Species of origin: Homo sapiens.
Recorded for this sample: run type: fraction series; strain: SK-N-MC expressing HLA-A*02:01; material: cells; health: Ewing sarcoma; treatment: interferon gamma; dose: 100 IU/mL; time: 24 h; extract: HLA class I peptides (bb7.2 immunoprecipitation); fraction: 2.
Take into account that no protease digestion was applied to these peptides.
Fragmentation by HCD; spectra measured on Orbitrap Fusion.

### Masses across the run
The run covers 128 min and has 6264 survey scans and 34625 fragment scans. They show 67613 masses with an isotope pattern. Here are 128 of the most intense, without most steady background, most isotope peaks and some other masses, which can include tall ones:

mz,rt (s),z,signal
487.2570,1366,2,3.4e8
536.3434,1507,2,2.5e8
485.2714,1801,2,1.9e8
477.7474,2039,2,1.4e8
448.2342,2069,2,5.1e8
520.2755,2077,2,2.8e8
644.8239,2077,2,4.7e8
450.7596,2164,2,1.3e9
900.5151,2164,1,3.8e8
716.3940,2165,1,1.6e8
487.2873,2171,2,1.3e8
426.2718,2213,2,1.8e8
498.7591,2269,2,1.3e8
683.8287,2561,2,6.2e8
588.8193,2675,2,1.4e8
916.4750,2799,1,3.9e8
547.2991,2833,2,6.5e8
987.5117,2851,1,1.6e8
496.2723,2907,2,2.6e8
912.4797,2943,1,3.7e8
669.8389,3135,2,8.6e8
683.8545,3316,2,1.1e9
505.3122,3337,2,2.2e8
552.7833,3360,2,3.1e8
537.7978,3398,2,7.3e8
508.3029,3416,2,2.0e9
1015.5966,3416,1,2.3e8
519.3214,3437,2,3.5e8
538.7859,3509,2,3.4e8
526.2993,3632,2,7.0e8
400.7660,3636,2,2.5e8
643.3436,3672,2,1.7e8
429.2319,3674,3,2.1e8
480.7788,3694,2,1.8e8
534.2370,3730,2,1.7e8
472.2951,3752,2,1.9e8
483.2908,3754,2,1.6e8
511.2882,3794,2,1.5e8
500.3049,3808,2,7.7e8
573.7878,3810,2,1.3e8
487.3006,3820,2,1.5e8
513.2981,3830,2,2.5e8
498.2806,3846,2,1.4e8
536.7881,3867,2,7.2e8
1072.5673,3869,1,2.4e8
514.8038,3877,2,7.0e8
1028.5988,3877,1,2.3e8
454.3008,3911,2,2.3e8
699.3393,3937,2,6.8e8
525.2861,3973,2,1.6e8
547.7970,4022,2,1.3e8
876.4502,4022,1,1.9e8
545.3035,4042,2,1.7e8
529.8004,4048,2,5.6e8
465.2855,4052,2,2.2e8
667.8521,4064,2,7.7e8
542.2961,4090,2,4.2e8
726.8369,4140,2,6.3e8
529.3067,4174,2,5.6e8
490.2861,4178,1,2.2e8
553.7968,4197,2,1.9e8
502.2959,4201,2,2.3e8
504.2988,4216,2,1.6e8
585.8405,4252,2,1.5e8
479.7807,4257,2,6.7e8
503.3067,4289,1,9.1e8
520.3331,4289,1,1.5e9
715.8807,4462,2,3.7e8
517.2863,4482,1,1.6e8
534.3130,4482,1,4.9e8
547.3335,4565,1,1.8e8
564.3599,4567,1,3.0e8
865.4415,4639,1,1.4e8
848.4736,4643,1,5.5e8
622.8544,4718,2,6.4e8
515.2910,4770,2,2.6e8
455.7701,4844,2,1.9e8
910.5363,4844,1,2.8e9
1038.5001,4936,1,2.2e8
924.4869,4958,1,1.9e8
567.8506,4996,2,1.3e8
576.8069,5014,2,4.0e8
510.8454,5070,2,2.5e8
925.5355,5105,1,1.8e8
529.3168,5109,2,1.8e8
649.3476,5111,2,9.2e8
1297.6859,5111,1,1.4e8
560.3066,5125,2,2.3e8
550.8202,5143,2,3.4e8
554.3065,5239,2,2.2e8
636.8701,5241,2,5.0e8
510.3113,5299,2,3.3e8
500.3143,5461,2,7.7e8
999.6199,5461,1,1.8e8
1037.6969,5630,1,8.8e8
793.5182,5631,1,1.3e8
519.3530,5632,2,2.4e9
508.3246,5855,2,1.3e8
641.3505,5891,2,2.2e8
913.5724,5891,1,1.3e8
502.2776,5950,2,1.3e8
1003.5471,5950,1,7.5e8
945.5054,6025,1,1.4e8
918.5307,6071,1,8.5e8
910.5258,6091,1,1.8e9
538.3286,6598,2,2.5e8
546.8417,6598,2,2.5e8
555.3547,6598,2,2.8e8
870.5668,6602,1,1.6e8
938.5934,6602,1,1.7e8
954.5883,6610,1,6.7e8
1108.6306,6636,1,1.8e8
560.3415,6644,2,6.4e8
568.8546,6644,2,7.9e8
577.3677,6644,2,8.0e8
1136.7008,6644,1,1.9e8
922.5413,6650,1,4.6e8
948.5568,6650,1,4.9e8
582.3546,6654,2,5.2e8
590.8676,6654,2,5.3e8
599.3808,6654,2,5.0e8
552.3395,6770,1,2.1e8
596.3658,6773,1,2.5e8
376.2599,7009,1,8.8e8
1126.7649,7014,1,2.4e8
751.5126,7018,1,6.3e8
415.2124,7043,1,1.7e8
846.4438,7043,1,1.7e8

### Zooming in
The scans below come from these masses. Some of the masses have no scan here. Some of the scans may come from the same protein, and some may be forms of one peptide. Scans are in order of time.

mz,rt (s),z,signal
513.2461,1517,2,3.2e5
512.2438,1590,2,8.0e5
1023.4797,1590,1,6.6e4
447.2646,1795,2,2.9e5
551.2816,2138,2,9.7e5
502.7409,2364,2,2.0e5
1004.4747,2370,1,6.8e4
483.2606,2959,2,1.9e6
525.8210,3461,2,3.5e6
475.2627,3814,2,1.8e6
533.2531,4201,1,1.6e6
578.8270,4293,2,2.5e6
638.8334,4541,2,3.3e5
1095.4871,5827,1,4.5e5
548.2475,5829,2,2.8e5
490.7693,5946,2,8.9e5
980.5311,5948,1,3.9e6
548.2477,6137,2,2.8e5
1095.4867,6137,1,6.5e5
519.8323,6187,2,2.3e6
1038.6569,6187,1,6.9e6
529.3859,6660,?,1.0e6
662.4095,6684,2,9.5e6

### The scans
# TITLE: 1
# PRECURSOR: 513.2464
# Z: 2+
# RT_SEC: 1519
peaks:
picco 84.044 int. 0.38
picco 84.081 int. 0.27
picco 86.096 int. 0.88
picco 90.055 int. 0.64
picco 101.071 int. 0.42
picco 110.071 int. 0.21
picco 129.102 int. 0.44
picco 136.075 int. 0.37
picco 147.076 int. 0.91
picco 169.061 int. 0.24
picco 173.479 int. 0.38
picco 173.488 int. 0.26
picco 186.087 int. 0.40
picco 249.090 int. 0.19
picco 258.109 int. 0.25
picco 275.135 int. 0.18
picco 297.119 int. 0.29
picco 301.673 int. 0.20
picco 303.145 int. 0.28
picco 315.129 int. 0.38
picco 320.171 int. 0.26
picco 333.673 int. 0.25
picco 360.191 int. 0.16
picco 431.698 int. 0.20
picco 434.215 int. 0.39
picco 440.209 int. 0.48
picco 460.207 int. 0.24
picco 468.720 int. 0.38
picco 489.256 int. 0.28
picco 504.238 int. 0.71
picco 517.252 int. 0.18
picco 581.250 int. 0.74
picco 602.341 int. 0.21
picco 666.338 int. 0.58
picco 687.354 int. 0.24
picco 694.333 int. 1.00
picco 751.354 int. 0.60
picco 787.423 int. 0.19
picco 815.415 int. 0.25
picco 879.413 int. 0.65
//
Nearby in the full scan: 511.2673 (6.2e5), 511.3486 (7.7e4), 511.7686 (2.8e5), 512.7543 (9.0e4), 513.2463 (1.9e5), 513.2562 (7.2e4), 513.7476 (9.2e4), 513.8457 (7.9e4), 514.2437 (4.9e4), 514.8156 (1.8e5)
Annotation: y1 = 90.055 | y2 = 147.076 | y3 = 275.135 | b2 = 320.171 | b3 = 434.215 | b4 = 581.250 | b5 = 694.333 | b6 = 751.354 | b7 = 879.413 | b7++ = 440.209 | b8++ = 468.720 | y3-NH3 = 258.109 | y4-NH3 = 315.129 | b2-NH3 = 303.145 | b4-CH4SO = 517.252 | b6-CH4SO = 687.354 | b7-CH4SO = 815.415 | b7-NH3++ = 431.698 | b8-NH3++ = 460.207 | a5 = 666.338 | prec-H2O++ = 504.238 | int. GQ = 186.087 | imm(Q-NH3) = 84.044 | imm(L/I) = 86.096 | imm(Q) = 101.071 | imm(Y) = 136.075
ID: YRNM[Oxidation]IGQGA (98%)

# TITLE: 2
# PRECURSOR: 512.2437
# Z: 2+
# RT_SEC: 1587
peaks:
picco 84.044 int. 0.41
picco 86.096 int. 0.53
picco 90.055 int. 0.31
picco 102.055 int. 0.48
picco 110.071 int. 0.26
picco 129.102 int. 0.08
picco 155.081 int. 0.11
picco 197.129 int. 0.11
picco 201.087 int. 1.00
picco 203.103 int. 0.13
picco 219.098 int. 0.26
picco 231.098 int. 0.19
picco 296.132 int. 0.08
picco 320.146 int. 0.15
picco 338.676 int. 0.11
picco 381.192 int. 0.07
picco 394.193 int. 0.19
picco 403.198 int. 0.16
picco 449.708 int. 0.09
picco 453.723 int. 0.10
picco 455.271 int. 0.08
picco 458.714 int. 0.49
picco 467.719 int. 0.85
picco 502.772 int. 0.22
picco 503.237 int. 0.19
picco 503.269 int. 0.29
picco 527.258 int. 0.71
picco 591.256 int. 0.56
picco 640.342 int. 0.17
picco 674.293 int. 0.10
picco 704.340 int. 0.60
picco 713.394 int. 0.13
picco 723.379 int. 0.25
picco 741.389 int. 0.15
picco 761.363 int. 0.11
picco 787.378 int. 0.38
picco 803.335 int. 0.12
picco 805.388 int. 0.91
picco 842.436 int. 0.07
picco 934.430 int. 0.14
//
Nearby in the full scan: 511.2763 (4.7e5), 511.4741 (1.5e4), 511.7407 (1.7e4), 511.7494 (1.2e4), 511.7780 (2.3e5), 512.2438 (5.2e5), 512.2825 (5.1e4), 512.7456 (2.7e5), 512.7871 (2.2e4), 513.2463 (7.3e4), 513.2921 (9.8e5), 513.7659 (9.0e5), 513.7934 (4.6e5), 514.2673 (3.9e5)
Annotation: y1 = 90.055 | y2 = 219.098 | y3 = 320.146 | b5 = 591.256 | b5++ = 296.132 | b6 = 704.340 | b7 = 805.388 | b7++ = 403.198 | b8 = 934.430 | b8++ = 467.719 | y2-H2O = 201.087 | b2-CH4SO = 155.081 | b5-CH4SO = 527.258 | b6-CH4SO = 640.342 | b7-CH4SO = 741.389 | b7-H2O = 787.378 | b7-H2O++ = 394.193 | b8-H2O++ = 458.714 | prec-H2O++ = 503.237 | int. TE-CO = 203.103 | int. TE = 231.098 | imm(E-H2O) = 84.044 | imm(L/I) = 86.096 | imm(E) = 102.055
ID: AM[Oxidation]RTDLTEA (85%)

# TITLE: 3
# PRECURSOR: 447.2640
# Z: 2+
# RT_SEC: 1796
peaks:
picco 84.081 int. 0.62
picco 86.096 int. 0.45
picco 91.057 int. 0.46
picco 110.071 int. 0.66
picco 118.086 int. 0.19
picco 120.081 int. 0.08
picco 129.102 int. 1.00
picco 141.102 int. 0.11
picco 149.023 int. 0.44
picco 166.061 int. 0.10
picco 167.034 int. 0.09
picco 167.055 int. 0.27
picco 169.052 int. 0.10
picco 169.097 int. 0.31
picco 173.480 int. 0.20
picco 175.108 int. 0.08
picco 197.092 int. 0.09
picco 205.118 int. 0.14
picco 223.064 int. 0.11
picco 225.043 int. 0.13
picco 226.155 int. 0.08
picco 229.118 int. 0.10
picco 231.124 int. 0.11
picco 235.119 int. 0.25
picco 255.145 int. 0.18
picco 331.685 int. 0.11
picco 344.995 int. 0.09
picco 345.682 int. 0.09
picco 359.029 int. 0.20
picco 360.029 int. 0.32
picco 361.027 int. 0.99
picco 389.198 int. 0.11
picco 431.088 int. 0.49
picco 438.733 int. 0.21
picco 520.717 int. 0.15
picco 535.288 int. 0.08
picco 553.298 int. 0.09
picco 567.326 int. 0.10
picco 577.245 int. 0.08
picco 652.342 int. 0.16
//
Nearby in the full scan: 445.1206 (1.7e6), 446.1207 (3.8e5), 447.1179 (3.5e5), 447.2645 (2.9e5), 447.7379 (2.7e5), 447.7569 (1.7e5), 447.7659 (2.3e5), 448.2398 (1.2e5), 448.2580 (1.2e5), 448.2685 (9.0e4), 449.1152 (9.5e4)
Annotation: y1 = 118.086 | y2 = 175.108 | y7 = 652.342 | imm(K-NH3) = 84.081 | imm(L/I) = 86.096 | imm(H) = 110.071
ID: KIPHGVSGV (90%)

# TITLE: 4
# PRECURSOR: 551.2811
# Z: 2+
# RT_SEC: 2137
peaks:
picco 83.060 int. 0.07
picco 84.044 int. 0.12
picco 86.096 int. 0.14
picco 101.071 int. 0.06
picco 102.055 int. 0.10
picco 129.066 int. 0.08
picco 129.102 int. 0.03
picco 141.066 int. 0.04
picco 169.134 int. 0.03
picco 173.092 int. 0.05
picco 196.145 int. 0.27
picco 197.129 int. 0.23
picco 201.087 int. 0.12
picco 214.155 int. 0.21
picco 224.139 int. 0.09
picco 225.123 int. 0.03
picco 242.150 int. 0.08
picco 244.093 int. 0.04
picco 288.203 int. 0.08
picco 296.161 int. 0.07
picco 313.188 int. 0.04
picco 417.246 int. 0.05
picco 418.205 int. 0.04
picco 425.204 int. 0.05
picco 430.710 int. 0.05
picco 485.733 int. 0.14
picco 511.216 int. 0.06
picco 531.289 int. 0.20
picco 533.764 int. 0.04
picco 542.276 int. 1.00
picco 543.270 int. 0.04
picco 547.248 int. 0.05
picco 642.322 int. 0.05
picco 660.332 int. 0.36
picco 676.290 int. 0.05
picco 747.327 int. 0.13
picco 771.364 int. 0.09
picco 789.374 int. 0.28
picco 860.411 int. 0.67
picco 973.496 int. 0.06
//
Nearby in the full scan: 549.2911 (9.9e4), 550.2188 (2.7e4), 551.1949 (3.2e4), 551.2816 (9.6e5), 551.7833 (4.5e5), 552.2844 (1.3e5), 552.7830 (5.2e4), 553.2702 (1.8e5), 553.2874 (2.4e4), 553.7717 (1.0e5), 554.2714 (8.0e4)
Annotation: y2 = 288.203 | y3 = 417.246 | y4 = 531.289 | y5 = 660.332 | y6 = 789.374 | y7 = 860.411 | y7++ = 430.710 | y8 = 973.496 | b2 = 242.150 | b3 = 313.188 | b8++ = 485.733 | y5-H2O = 642.322 | y6-H2O = 771.364 | b2-H2O = 224.139 | b2-NH3 = 225.123 | b3-NH3 = 296.161 | b4-NH3 = 425.204 | a1 = 101.071 | a2 = 214.155 | prec-H2O++ = 542.276 | int. AE-CO = 173.092 | int. AE = 201.087 | int. EN = 244.093 | imm(E-H2O) = 84.044 | imm(L/I) = 86.096 | imm(E) = 102.055
ID: QLAEENERL (99%)

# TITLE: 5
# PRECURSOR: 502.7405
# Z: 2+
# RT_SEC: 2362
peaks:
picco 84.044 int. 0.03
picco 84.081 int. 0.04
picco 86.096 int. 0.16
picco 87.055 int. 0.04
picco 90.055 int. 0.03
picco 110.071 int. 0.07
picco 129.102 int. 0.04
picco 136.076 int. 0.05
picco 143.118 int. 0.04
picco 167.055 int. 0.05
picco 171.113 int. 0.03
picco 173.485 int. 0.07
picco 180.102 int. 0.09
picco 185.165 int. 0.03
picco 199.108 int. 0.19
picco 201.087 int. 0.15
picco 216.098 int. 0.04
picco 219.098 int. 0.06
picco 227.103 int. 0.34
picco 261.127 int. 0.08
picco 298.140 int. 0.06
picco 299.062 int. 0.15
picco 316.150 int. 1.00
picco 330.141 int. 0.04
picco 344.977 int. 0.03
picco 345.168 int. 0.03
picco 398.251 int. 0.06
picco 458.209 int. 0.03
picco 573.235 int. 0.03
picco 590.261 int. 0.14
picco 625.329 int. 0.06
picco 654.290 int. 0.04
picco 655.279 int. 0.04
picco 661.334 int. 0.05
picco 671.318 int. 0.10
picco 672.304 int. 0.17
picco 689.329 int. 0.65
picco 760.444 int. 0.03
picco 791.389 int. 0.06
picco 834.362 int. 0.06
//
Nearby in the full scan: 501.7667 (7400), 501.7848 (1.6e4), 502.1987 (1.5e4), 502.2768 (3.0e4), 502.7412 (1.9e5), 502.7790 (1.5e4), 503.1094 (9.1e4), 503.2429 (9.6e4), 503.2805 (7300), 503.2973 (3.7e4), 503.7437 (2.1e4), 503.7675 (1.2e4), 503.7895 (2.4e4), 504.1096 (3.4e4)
Annotation: y1 = 90.055 | y2 = 219.098 | y3 = 316.150 | b2 = 261.127 | b5 = 590.261 | b6 = 689.329 | y2-H2O = 201.087 | y3-H2O = 298.140 | b4-H2O = 458.209 | b5-NH3 = 573.235 | b6-CH4SO = 625.329 | b6-H2O = 671.318 | b6-NH3 = 672.304 | a6 = 661.334 | int. PE-CO = 199.108 | int. TN = 216.098 | int. PE = 227.103 | int. TNN = 330.141 | imm(E-H2O) = 84.044 | imm(L/I) = 86.096 | imm(N) = 87.055
ID: LM[Oxidation]TNNVPEA (99%)

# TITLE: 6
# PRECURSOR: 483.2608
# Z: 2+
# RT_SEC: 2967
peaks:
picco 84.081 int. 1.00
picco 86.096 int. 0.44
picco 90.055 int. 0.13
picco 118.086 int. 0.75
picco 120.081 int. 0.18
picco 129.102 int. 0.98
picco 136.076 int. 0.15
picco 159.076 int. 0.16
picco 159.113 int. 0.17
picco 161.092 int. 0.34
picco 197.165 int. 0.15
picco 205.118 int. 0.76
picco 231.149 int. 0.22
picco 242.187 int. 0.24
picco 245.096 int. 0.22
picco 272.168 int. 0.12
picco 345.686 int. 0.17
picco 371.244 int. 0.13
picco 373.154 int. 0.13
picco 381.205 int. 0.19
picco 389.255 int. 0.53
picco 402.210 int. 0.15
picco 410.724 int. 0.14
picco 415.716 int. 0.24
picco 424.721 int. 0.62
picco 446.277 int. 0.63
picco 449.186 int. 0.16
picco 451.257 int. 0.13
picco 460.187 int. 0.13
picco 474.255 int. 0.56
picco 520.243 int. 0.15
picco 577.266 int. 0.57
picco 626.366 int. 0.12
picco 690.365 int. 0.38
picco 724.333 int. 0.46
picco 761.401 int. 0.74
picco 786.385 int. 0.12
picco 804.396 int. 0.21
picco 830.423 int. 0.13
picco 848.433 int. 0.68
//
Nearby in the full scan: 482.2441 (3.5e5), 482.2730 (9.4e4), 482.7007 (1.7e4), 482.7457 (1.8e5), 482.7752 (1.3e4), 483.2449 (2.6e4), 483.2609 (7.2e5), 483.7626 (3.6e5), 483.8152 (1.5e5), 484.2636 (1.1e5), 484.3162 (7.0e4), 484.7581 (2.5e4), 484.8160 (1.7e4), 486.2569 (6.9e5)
Annotation: y1 = 118.086 | y2 = 205.118 | y5 = 520.243 | y6 = 577.266 | y7 = 724.333 | b2 = 242.187 | b3 = 389.255 | b4 = 446.277 | b5++ = 272.168 | b6 = 690.365 | b6++ = 345.686 | b7 = 761.401 | b7++ = 381.205 | b8 = 848.433 | b8++ = 424.721 | b3-H2O = 371.244 | b6-CH4SO = 626.366 | b8-H2O = 830.423 | b8-H2O++ = 415.716 | prec-H2O++ = 474.255 | int. AS = 159.076 | int. PM[Oxidation] = 245.096 | int. GPM[Oxidation]A = 373.154 | int. FGPM[Oxidation] = 449.186 | imm(K-NH3) = 84.081 | imm(L/I) = 86.096 | imm(F) = 120.081
ID: KIFGPM[Oxidation]ASV (99%)

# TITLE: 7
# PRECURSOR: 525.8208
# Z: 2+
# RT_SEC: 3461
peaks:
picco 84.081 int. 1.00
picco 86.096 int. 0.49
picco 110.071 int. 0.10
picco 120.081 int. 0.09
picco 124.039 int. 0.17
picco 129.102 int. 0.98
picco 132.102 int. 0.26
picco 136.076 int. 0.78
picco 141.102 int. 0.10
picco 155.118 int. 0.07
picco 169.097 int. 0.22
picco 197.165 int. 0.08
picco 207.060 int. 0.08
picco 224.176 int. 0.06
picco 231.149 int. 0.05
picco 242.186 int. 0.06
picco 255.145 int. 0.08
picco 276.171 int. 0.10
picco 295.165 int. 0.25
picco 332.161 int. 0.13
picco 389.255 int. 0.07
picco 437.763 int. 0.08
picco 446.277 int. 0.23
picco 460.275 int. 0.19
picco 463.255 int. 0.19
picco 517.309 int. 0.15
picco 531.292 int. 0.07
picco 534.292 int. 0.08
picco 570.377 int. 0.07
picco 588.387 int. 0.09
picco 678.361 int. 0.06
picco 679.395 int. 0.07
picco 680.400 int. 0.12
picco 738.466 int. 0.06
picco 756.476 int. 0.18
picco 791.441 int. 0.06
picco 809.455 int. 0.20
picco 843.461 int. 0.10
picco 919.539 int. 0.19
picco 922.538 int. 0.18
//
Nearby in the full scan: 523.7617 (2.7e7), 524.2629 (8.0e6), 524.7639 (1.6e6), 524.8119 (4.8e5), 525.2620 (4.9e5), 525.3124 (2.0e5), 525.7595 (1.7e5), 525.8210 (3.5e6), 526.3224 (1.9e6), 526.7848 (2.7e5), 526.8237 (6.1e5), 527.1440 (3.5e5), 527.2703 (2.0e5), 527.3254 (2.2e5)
Annotation: y1 = 132.102 | y2 = 295.165 | y4 = 463.255 | y5 = 534.292 | y7 = 809.455 | y8 = 922.538 | b2 = 242.186 | b3 = 389.255 | b5 = 588.387 | b7 = 756.476 | b8 = 919.539 | b8++ = 460.275 | b2-H2O = 224.176 | b5-H2O = 570.377 | b7-H2O = 738.466 | prec-NH3++ = 517.309 | int. AP-CO = 141.102 | int. AP = 169.097 | int. FK = 276.171 | int. PAY = 332.161 | imm(K-NH3) = 84.081 | imm(L/I) = 86.096 | imm(F) = 120.081 | imm(Y) = 136.076
ID: KLFKAPAYI (99%)

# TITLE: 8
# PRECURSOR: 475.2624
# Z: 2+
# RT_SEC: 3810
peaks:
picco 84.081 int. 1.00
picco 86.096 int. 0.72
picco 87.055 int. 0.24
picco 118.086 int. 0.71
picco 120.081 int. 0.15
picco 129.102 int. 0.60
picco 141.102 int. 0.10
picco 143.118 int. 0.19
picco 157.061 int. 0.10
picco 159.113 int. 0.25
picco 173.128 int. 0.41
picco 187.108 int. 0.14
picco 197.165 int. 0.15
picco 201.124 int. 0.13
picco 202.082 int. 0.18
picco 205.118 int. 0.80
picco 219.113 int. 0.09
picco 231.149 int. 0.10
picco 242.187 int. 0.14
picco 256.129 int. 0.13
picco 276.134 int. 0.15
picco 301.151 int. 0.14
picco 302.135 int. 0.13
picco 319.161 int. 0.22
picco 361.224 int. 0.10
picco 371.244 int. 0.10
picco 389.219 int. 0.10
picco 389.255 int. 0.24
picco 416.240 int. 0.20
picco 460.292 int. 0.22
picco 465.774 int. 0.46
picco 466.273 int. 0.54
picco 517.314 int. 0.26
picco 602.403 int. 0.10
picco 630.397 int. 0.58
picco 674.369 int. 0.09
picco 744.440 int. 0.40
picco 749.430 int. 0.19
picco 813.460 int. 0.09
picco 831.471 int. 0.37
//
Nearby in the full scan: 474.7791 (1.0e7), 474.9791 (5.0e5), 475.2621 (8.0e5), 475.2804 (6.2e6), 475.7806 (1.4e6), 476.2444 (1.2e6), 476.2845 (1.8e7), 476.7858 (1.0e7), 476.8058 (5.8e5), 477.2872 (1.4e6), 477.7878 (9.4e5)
Relative to scan 6, the neutral mass is about 16.00 Da lighter. Shared peaks include that scan's b2, b3, y1 and y2. Shifted by that mass: that scan's b6 to 674.369.
Annotation: y1 = 118.086 | y2 = 205.118 | b2 = 242.187 | b3 = 389.255 | b6 = 674.369 | y2-H2O = 187.108 | b3-H2O = 371.244 | imm(K-NH3) = 84.081 | imm(L/I) = 86.096 | imm(F) = 120.081
ID: KIFGPMASV (99%)
Probably mixed in: KLFAGINSV (2+), giving y3 = 319.161 | b4 = 460.292 | b5 = 517.314 | b6 = 630.397 | b7 = 744.440 | b8 = 831.471

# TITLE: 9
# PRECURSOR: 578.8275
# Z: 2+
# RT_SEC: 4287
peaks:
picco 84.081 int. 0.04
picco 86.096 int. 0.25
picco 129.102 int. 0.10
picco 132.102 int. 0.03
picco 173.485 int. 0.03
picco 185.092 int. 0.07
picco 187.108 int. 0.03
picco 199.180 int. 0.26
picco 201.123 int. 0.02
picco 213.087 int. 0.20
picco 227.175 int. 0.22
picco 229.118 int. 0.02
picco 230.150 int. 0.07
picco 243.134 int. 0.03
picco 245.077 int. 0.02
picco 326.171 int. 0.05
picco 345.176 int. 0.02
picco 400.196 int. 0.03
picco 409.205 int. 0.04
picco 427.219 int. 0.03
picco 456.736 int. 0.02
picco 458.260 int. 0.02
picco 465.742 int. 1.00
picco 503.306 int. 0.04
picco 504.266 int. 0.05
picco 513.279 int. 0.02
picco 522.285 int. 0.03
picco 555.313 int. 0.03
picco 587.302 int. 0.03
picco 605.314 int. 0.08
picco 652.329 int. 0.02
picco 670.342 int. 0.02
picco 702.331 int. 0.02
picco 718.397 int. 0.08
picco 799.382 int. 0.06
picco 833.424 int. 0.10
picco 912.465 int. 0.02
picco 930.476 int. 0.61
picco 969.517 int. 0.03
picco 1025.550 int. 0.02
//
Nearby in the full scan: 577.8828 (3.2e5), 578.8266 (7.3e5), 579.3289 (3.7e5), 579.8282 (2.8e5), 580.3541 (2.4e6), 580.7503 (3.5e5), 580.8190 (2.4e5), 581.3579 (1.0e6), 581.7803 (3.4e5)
Annotation: y1 = 132.102 | y4 = 504.266 | y5 = 605.314 | y6 = 718.397 | y7 = 833.424 | y8 = 930.476 | y8++ = 465.742 | y9++ = 522.285 | b2 = 227.175 | b9 = 1025.550 | b9++ = 513.279 | y2-H2O = 243.134 | y5-H2O = 587.302 | y8-H2O = 912.465 | y8-H2O++ = 456.736 | a2 = 199.180 | int. PD-CO = 185.092 | int. DI-CO = 201.123 | int. PD = 213.087 | int. DI = 229.118 | int. TK = 230.150 | int. DE = 245.077 | int. LPD = 326.171 | int. TKD = 345.176 | int. PDIT = 427.219 | int. DITK = 458.260 | int. PDITK = 555.313 | int. PDITKD = 670.342 | imm(K-NH3) = 84.081 | imm(L/I) = 86.096
ID: ILPDITKDEL (99%)

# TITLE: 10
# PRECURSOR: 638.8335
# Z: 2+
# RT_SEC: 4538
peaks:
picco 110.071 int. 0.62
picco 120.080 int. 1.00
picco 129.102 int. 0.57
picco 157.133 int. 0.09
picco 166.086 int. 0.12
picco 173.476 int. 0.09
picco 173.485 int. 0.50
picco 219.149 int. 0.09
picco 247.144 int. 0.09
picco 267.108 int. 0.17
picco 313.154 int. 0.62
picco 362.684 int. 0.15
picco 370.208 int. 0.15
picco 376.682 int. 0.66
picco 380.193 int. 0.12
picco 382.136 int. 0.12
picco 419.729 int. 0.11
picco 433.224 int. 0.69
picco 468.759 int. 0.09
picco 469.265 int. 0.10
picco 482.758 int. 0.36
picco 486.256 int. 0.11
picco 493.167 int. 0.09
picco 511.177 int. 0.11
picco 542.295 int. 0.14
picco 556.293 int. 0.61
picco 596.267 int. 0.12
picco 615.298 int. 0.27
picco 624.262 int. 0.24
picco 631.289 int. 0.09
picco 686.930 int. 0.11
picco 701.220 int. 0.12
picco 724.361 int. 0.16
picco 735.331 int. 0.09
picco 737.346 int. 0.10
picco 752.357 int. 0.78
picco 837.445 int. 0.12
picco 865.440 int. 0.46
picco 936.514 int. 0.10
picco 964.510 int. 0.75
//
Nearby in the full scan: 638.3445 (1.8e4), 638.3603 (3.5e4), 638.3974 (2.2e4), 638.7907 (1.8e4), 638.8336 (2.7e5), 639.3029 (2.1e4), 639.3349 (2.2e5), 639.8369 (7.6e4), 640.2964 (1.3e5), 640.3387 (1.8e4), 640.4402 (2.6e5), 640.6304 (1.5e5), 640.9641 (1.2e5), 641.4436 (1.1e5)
Annotation: y1 = 166.086 | y2 = 313.154 | b4 = 486.256 | b5 = 615.298 | b6 = 752.357 | b6++ = 376.682 | b7 = 865.440 | b7++ = 433.224 | b8 = 964.510 | b8++ = 482.758 | b9++ = 556.293 | b6-NH3 = 735.331 | a6 = 724.361 | a7 = 837.445 | a8 = 936.514 | int. VF-CO = 219.149 | int. VF = 247.144 | int. EH = 267.108 | int. EHL = 380.193 | int. DEH = 382.136 | int. EDEH = 511.177 | imm(H) = 110.071 | imm(F) = 120.080
ID: KLEDEHLVFF (99%)

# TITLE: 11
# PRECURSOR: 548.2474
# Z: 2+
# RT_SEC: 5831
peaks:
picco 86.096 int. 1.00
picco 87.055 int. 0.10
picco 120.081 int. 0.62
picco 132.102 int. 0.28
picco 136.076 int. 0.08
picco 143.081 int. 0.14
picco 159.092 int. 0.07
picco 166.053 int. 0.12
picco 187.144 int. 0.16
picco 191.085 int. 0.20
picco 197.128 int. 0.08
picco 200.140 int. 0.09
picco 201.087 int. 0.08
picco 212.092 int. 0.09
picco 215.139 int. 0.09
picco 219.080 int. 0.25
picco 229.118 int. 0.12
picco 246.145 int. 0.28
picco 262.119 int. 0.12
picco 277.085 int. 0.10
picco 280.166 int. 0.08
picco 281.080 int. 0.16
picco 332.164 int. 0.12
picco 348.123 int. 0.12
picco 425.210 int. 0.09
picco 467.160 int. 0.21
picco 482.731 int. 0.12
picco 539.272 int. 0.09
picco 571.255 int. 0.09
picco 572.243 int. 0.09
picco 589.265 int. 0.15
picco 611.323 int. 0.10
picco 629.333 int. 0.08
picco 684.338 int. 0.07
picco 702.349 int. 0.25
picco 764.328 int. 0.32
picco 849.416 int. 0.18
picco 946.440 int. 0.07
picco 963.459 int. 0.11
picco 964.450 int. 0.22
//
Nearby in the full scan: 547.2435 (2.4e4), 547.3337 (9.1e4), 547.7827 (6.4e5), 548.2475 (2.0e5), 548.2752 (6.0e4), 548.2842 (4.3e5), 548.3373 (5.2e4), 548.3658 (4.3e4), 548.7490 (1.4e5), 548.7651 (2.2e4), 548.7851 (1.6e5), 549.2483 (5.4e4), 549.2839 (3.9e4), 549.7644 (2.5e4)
Annotation: y1 = 166.053 | y2 = 281.080 | y3 = 467.160 | y6 = 764.328 | b2 = 219.080 | b3 = 332.164 | b6 = 629.333 | b6-H2O = 611.323 | a2 = 191.085 | imm(L/I) = 86.096 | imm(W) = 159.092
ID: SMLPSIWDM[Oxidation] (99%)
Probably mixed in: QLAEM[Oxidation]IFNL (2+), giving y1 = 132.102 | y2 = 246.145 | b5 = 589.265 | b6 = 702.349 | b7 = 849.416 | b8 = 963.459

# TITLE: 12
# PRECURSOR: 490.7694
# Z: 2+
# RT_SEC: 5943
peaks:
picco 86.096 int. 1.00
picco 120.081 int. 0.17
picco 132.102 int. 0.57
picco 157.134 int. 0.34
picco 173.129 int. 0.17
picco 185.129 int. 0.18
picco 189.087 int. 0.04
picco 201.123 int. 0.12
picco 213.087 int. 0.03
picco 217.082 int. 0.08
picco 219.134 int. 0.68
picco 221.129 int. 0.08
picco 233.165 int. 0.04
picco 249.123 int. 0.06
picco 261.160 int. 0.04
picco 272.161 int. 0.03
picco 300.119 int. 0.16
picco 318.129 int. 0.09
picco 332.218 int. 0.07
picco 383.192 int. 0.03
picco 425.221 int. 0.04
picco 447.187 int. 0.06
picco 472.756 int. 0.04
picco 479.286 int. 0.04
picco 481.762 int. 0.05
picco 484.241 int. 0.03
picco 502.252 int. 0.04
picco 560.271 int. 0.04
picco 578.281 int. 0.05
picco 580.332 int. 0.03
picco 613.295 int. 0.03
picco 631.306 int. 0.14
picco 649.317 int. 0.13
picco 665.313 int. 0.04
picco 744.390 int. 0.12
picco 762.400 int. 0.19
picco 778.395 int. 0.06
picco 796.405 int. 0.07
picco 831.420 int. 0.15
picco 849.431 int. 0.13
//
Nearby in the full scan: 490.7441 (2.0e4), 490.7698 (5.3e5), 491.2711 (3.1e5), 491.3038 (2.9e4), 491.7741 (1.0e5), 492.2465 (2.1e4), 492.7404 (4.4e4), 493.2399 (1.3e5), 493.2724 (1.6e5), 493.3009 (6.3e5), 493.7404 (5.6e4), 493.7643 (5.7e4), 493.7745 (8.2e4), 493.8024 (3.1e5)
Annotation: y1 = 132.102 | y2 = 219.134 | y3 = 332.218 | b2 = 261.160 | b5 = 578.281 | b6 = 649.317 | b7 = 762.400 | b8 = 849.431 | y2-H2O = 201.123 | b5-H2O = 560.271 | b6-H2O = 631.306 | b7-H2O = 744.390 | b8-H2O = 831.420 | a2 = 233.165 | prec-H2O++ = 481.762 | int. AI-CO = 157.134 | int. AI = 185.129 | int. ST = 189.087 | int. AIS = 272.161 | int. STE-H2O = 300.119 | int. STE = 318.129 | imm(L/I) = 86.096 | imm(F) = 120.081
ID: FLSTEAISI (95%)

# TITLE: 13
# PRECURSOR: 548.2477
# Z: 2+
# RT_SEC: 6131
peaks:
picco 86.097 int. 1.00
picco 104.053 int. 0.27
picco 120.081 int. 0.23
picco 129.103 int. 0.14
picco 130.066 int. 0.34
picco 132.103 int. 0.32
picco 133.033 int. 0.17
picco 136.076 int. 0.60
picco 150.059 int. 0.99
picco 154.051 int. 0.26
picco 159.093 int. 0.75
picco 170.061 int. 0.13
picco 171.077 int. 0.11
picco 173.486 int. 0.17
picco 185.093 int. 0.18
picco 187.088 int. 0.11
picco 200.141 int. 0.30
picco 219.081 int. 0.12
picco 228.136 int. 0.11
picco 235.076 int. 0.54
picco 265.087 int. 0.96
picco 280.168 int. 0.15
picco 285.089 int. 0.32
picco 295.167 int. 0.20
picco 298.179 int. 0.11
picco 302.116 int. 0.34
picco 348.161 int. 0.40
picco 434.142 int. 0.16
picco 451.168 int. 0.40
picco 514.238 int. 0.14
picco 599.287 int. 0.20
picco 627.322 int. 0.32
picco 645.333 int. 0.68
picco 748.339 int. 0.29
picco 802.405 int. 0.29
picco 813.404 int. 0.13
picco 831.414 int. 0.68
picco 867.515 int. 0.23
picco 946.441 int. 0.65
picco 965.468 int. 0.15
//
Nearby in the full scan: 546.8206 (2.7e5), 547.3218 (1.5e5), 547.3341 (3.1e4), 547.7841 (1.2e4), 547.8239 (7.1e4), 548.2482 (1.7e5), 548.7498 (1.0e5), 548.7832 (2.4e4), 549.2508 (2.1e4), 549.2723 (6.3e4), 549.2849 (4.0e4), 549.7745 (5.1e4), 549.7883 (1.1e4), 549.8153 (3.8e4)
Annotation: y1 = 150.059 | y2 = 265.087 | y3 = 451.168 | y6 = 748.339 | b2 = 235.076 | b3 = 348.161 | b6 = 645.333 | b7 = 831.414 | b8 = 946.441 | b2-CH4SO = 171.077 | b5-H2O = 514.238 | b6-H2O = 627.322 | b7-H2O = 813.404 | int. PS = 185.093 | int. LPS-H2O = 280.168 | int. LPS = 298.179 | int. WD = 302.116 | int. PSIWD = 599.287 | imm(L/I) = 86.097 | imm(M) = 104.053 | imm(W) = 159.093
ID: SM[Oxidation]LPSIWDM (99%)

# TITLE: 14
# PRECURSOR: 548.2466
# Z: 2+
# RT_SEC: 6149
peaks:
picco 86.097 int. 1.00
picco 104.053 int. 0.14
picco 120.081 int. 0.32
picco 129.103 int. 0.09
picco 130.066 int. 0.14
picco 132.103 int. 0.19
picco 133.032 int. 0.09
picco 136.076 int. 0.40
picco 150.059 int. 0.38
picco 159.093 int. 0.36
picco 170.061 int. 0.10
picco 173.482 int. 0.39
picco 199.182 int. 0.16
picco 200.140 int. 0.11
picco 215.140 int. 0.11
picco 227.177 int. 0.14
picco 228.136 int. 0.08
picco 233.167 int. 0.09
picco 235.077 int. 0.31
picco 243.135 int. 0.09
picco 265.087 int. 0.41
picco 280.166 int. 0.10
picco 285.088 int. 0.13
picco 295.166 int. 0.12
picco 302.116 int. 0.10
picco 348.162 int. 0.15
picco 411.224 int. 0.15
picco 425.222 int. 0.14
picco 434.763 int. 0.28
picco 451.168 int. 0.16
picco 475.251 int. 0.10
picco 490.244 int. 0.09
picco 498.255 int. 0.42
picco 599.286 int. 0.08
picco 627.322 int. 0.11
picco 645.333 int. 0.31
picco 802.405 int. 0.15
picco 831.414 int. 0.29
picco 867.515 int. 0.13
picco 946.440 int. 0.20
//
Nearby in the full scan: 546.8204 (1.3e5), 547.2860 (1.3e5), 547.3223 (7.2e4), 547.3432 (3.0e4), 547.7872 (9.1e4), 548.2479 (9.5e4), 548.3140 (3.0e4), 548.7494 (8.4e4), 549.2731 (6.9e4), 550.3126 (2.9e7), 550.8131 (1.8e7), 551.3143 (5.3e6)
The same precursor as scan 13 and at about the same time. Shared peaks include scan 13's b2, b3, b6, b7, b8, y1, y2 and y3.
Annotation: y1 = 150.059 | y2 = 265.087 | y3 = 451.168 | b2 = 235.077 | b3 = 348.162 | b6 = 645.333 | b7 = 831.414 | b8 = 946.440 | b6-H2O = 627.322 | int. WD = 302.116 | int. PSIWD = 599.286 | imm(L/I) = 86.097 | imm(M) = 104.053 | imm(W) = 159.093
ID: SM[Oxidation]LPSIWDM (99%)

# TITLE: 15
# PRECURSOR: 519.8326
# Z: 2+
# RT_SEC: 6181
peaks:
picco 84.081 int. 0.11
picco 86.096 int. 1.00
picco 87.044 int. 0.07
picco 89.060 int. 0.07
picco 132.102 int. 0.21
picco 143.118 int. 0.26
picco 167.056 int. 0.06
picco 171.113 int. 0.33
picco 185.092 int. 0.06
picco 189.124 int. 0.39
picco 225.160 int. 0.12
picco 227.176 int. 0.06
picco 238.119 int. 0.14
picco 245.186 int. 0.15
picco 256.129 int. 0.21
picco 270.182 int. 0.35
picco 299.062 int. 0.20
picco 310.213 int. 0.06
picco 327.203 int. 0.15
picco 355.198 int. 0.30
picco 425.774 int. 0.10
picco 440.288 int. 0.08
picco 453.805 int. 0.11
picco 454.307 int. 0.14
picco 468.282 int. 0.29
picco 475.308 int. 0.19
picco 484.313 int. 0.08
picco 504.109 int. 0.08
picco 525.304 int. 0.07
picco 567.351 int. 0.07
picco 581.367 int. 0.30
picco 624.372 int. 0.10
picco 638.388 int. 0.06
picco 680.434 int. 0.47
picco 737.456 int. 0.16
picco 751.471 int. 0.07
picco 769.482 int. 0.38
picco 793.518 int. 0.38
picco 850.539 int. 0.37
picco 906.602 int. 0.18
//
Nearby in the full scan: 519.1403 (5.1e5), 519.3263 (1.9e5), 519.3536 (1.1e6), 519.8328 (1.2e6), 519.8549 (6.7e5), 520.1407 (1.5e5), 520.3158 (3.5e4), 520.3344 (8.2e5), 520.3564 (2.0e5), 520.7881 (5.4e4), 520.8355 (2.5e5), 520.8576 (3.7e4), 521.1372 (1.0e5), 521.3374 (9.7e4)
Annotation: y2 = 189.124 | y8 = 769.482 | b2 = 171.113 | b3 = 270.182 | b6 = 525.304 | b7 = 624.372 | b8 = 737.456 | b9 = 850.539 | y8-H2O = 751.471 | a2 = 143.118 | int. PS = 185.092 | int. LI = 227.176 | int. PSA-H2O = 238.119 | int. PSA = 256.129 | int. LVP = 310.213 | int. VPSA = 355.198 | int. PSAVL = 468.282 | imm(L/I) = 86.096
ID: GLVPSAVLIVA (99%)
Probably mixed in: KLLEPVLLL (2+), giving y1 = 132.102 | y2 = 245.186 | b4 = 484.313 | b5 = 581.367 | b6 = 680.434 | b7 = 793.518 | b8 = 906.602

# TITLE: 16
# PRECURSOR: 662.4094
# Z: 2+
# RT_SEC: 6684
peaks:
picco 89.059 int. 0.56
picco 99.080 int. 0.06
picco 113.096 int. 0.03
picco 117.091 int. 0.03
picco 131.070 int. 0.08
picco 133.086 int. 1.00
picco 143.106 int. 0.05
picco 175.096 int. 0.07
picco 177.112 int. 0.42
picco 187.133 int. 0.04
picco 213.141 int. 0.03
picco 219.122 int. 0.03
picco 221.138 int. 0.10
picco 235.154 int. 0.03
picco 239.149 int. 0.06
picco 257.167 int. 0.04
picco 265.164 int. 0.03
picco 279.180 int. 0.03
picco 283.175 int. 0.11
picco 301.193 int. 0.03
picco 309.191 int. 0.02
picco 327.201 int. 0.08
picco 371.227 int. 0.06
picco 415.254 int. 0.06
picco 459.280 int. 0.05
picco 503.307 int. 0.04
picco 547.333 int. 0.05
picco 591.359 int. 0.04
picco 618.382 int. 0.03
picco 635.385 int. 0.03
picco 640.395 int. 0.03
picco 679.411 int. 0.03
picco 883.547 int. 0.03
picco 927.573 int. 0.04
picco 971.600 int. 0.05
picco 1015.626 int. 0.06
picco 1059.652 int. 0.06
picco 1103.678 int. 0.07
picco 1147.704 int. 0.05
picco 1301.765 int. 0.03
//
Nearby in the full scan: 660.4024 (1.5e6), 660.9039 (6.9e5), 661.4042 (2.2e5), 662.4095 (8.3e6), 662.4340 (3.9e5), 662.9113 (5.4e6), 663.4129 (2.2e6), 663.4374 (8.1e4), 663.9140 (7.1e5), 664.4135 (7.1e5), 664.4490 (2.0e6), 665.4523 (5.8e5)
Annotation: no assignments
ID: no confident match

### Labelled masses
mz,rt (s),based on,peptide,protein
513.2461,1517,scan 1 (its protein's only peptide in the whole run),YRNM[Oxidation]IGQGA,IGHG1 (or a close relative) (rests on one peptide)
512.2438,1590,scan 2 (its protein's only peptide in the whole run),AM[Oxidation]RTDLTEA,ALX4 (rests on one peptide)
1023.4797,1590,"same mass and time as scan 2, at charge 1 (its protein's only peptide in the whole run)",AM[Oxidation]RTDLTEA,ALX4 (rests on one peptide)
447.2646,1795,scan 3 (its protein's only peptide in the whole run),KIPHGVSGV,DPYSL5 (rests on one peptide)
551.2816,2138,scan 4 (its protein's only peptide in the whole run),QLAEENERL,DDIT3 (rests on one peptide)
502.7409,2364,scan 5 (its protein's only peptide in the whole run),LM[Oxidation]TNNVPEA,RINT1 (rests on one peptide)
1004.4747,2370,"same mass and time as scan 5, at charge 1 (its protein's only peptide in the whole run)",LM[Oxidation]TNNVPEA,RINT1 (rests on one peptide)
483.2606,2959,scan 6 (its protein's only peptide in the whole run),KIFGPM[Oxidation]ASV,HS6ST2 (rests on one peptide)
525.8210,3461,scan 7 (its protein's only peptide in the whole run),KLFKAPAYI,ARHGAP19 (rests on one peptide)
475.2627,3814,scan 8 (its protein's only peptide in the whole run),KIFGPMASV,HS6ST2 (rests on one peptide)
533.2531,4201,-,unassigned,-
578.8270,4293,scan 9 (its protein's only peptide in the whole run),ILPDITKDEL,MRPL15 (rests on one peptide)
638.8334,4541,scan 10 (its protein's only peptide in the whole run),KLEDEHLVFF,TSTD1 (rests on one peptide)
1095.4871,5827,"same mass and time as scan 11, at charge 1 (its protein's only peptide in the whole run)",SMLPSIWDM[Oxidation],CUL4B (rests on one peptide)
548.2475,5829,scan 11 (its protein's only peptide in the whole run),SMLPSIWDM[Oxidation],CUL4B (rests on one peptide)
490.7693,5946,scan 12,FLSTEAISI,PKN2
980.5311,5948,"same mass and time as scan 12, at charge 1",FLSTEAISI,PKN2
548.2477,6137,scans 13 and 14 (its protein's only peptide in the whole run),SM[Oxidation]LPSIWDM,CUL4B (rests on one peptide)
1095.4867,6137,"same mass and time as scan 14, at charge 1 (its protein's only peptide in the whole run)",SM[Oxidation]LPSIWDM,CUL4B (rests on one peptide)
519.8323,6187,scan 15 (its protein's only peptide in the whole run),GLVPSAVLIVA,UBXN1 (rests on one peptide)
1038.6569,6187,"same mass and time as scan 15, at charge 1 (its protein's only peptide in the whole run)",GLVPSAVLIVA,UBXN1 (rests on one peptide)
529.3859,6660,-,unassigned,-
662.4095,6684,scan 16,unassigned,-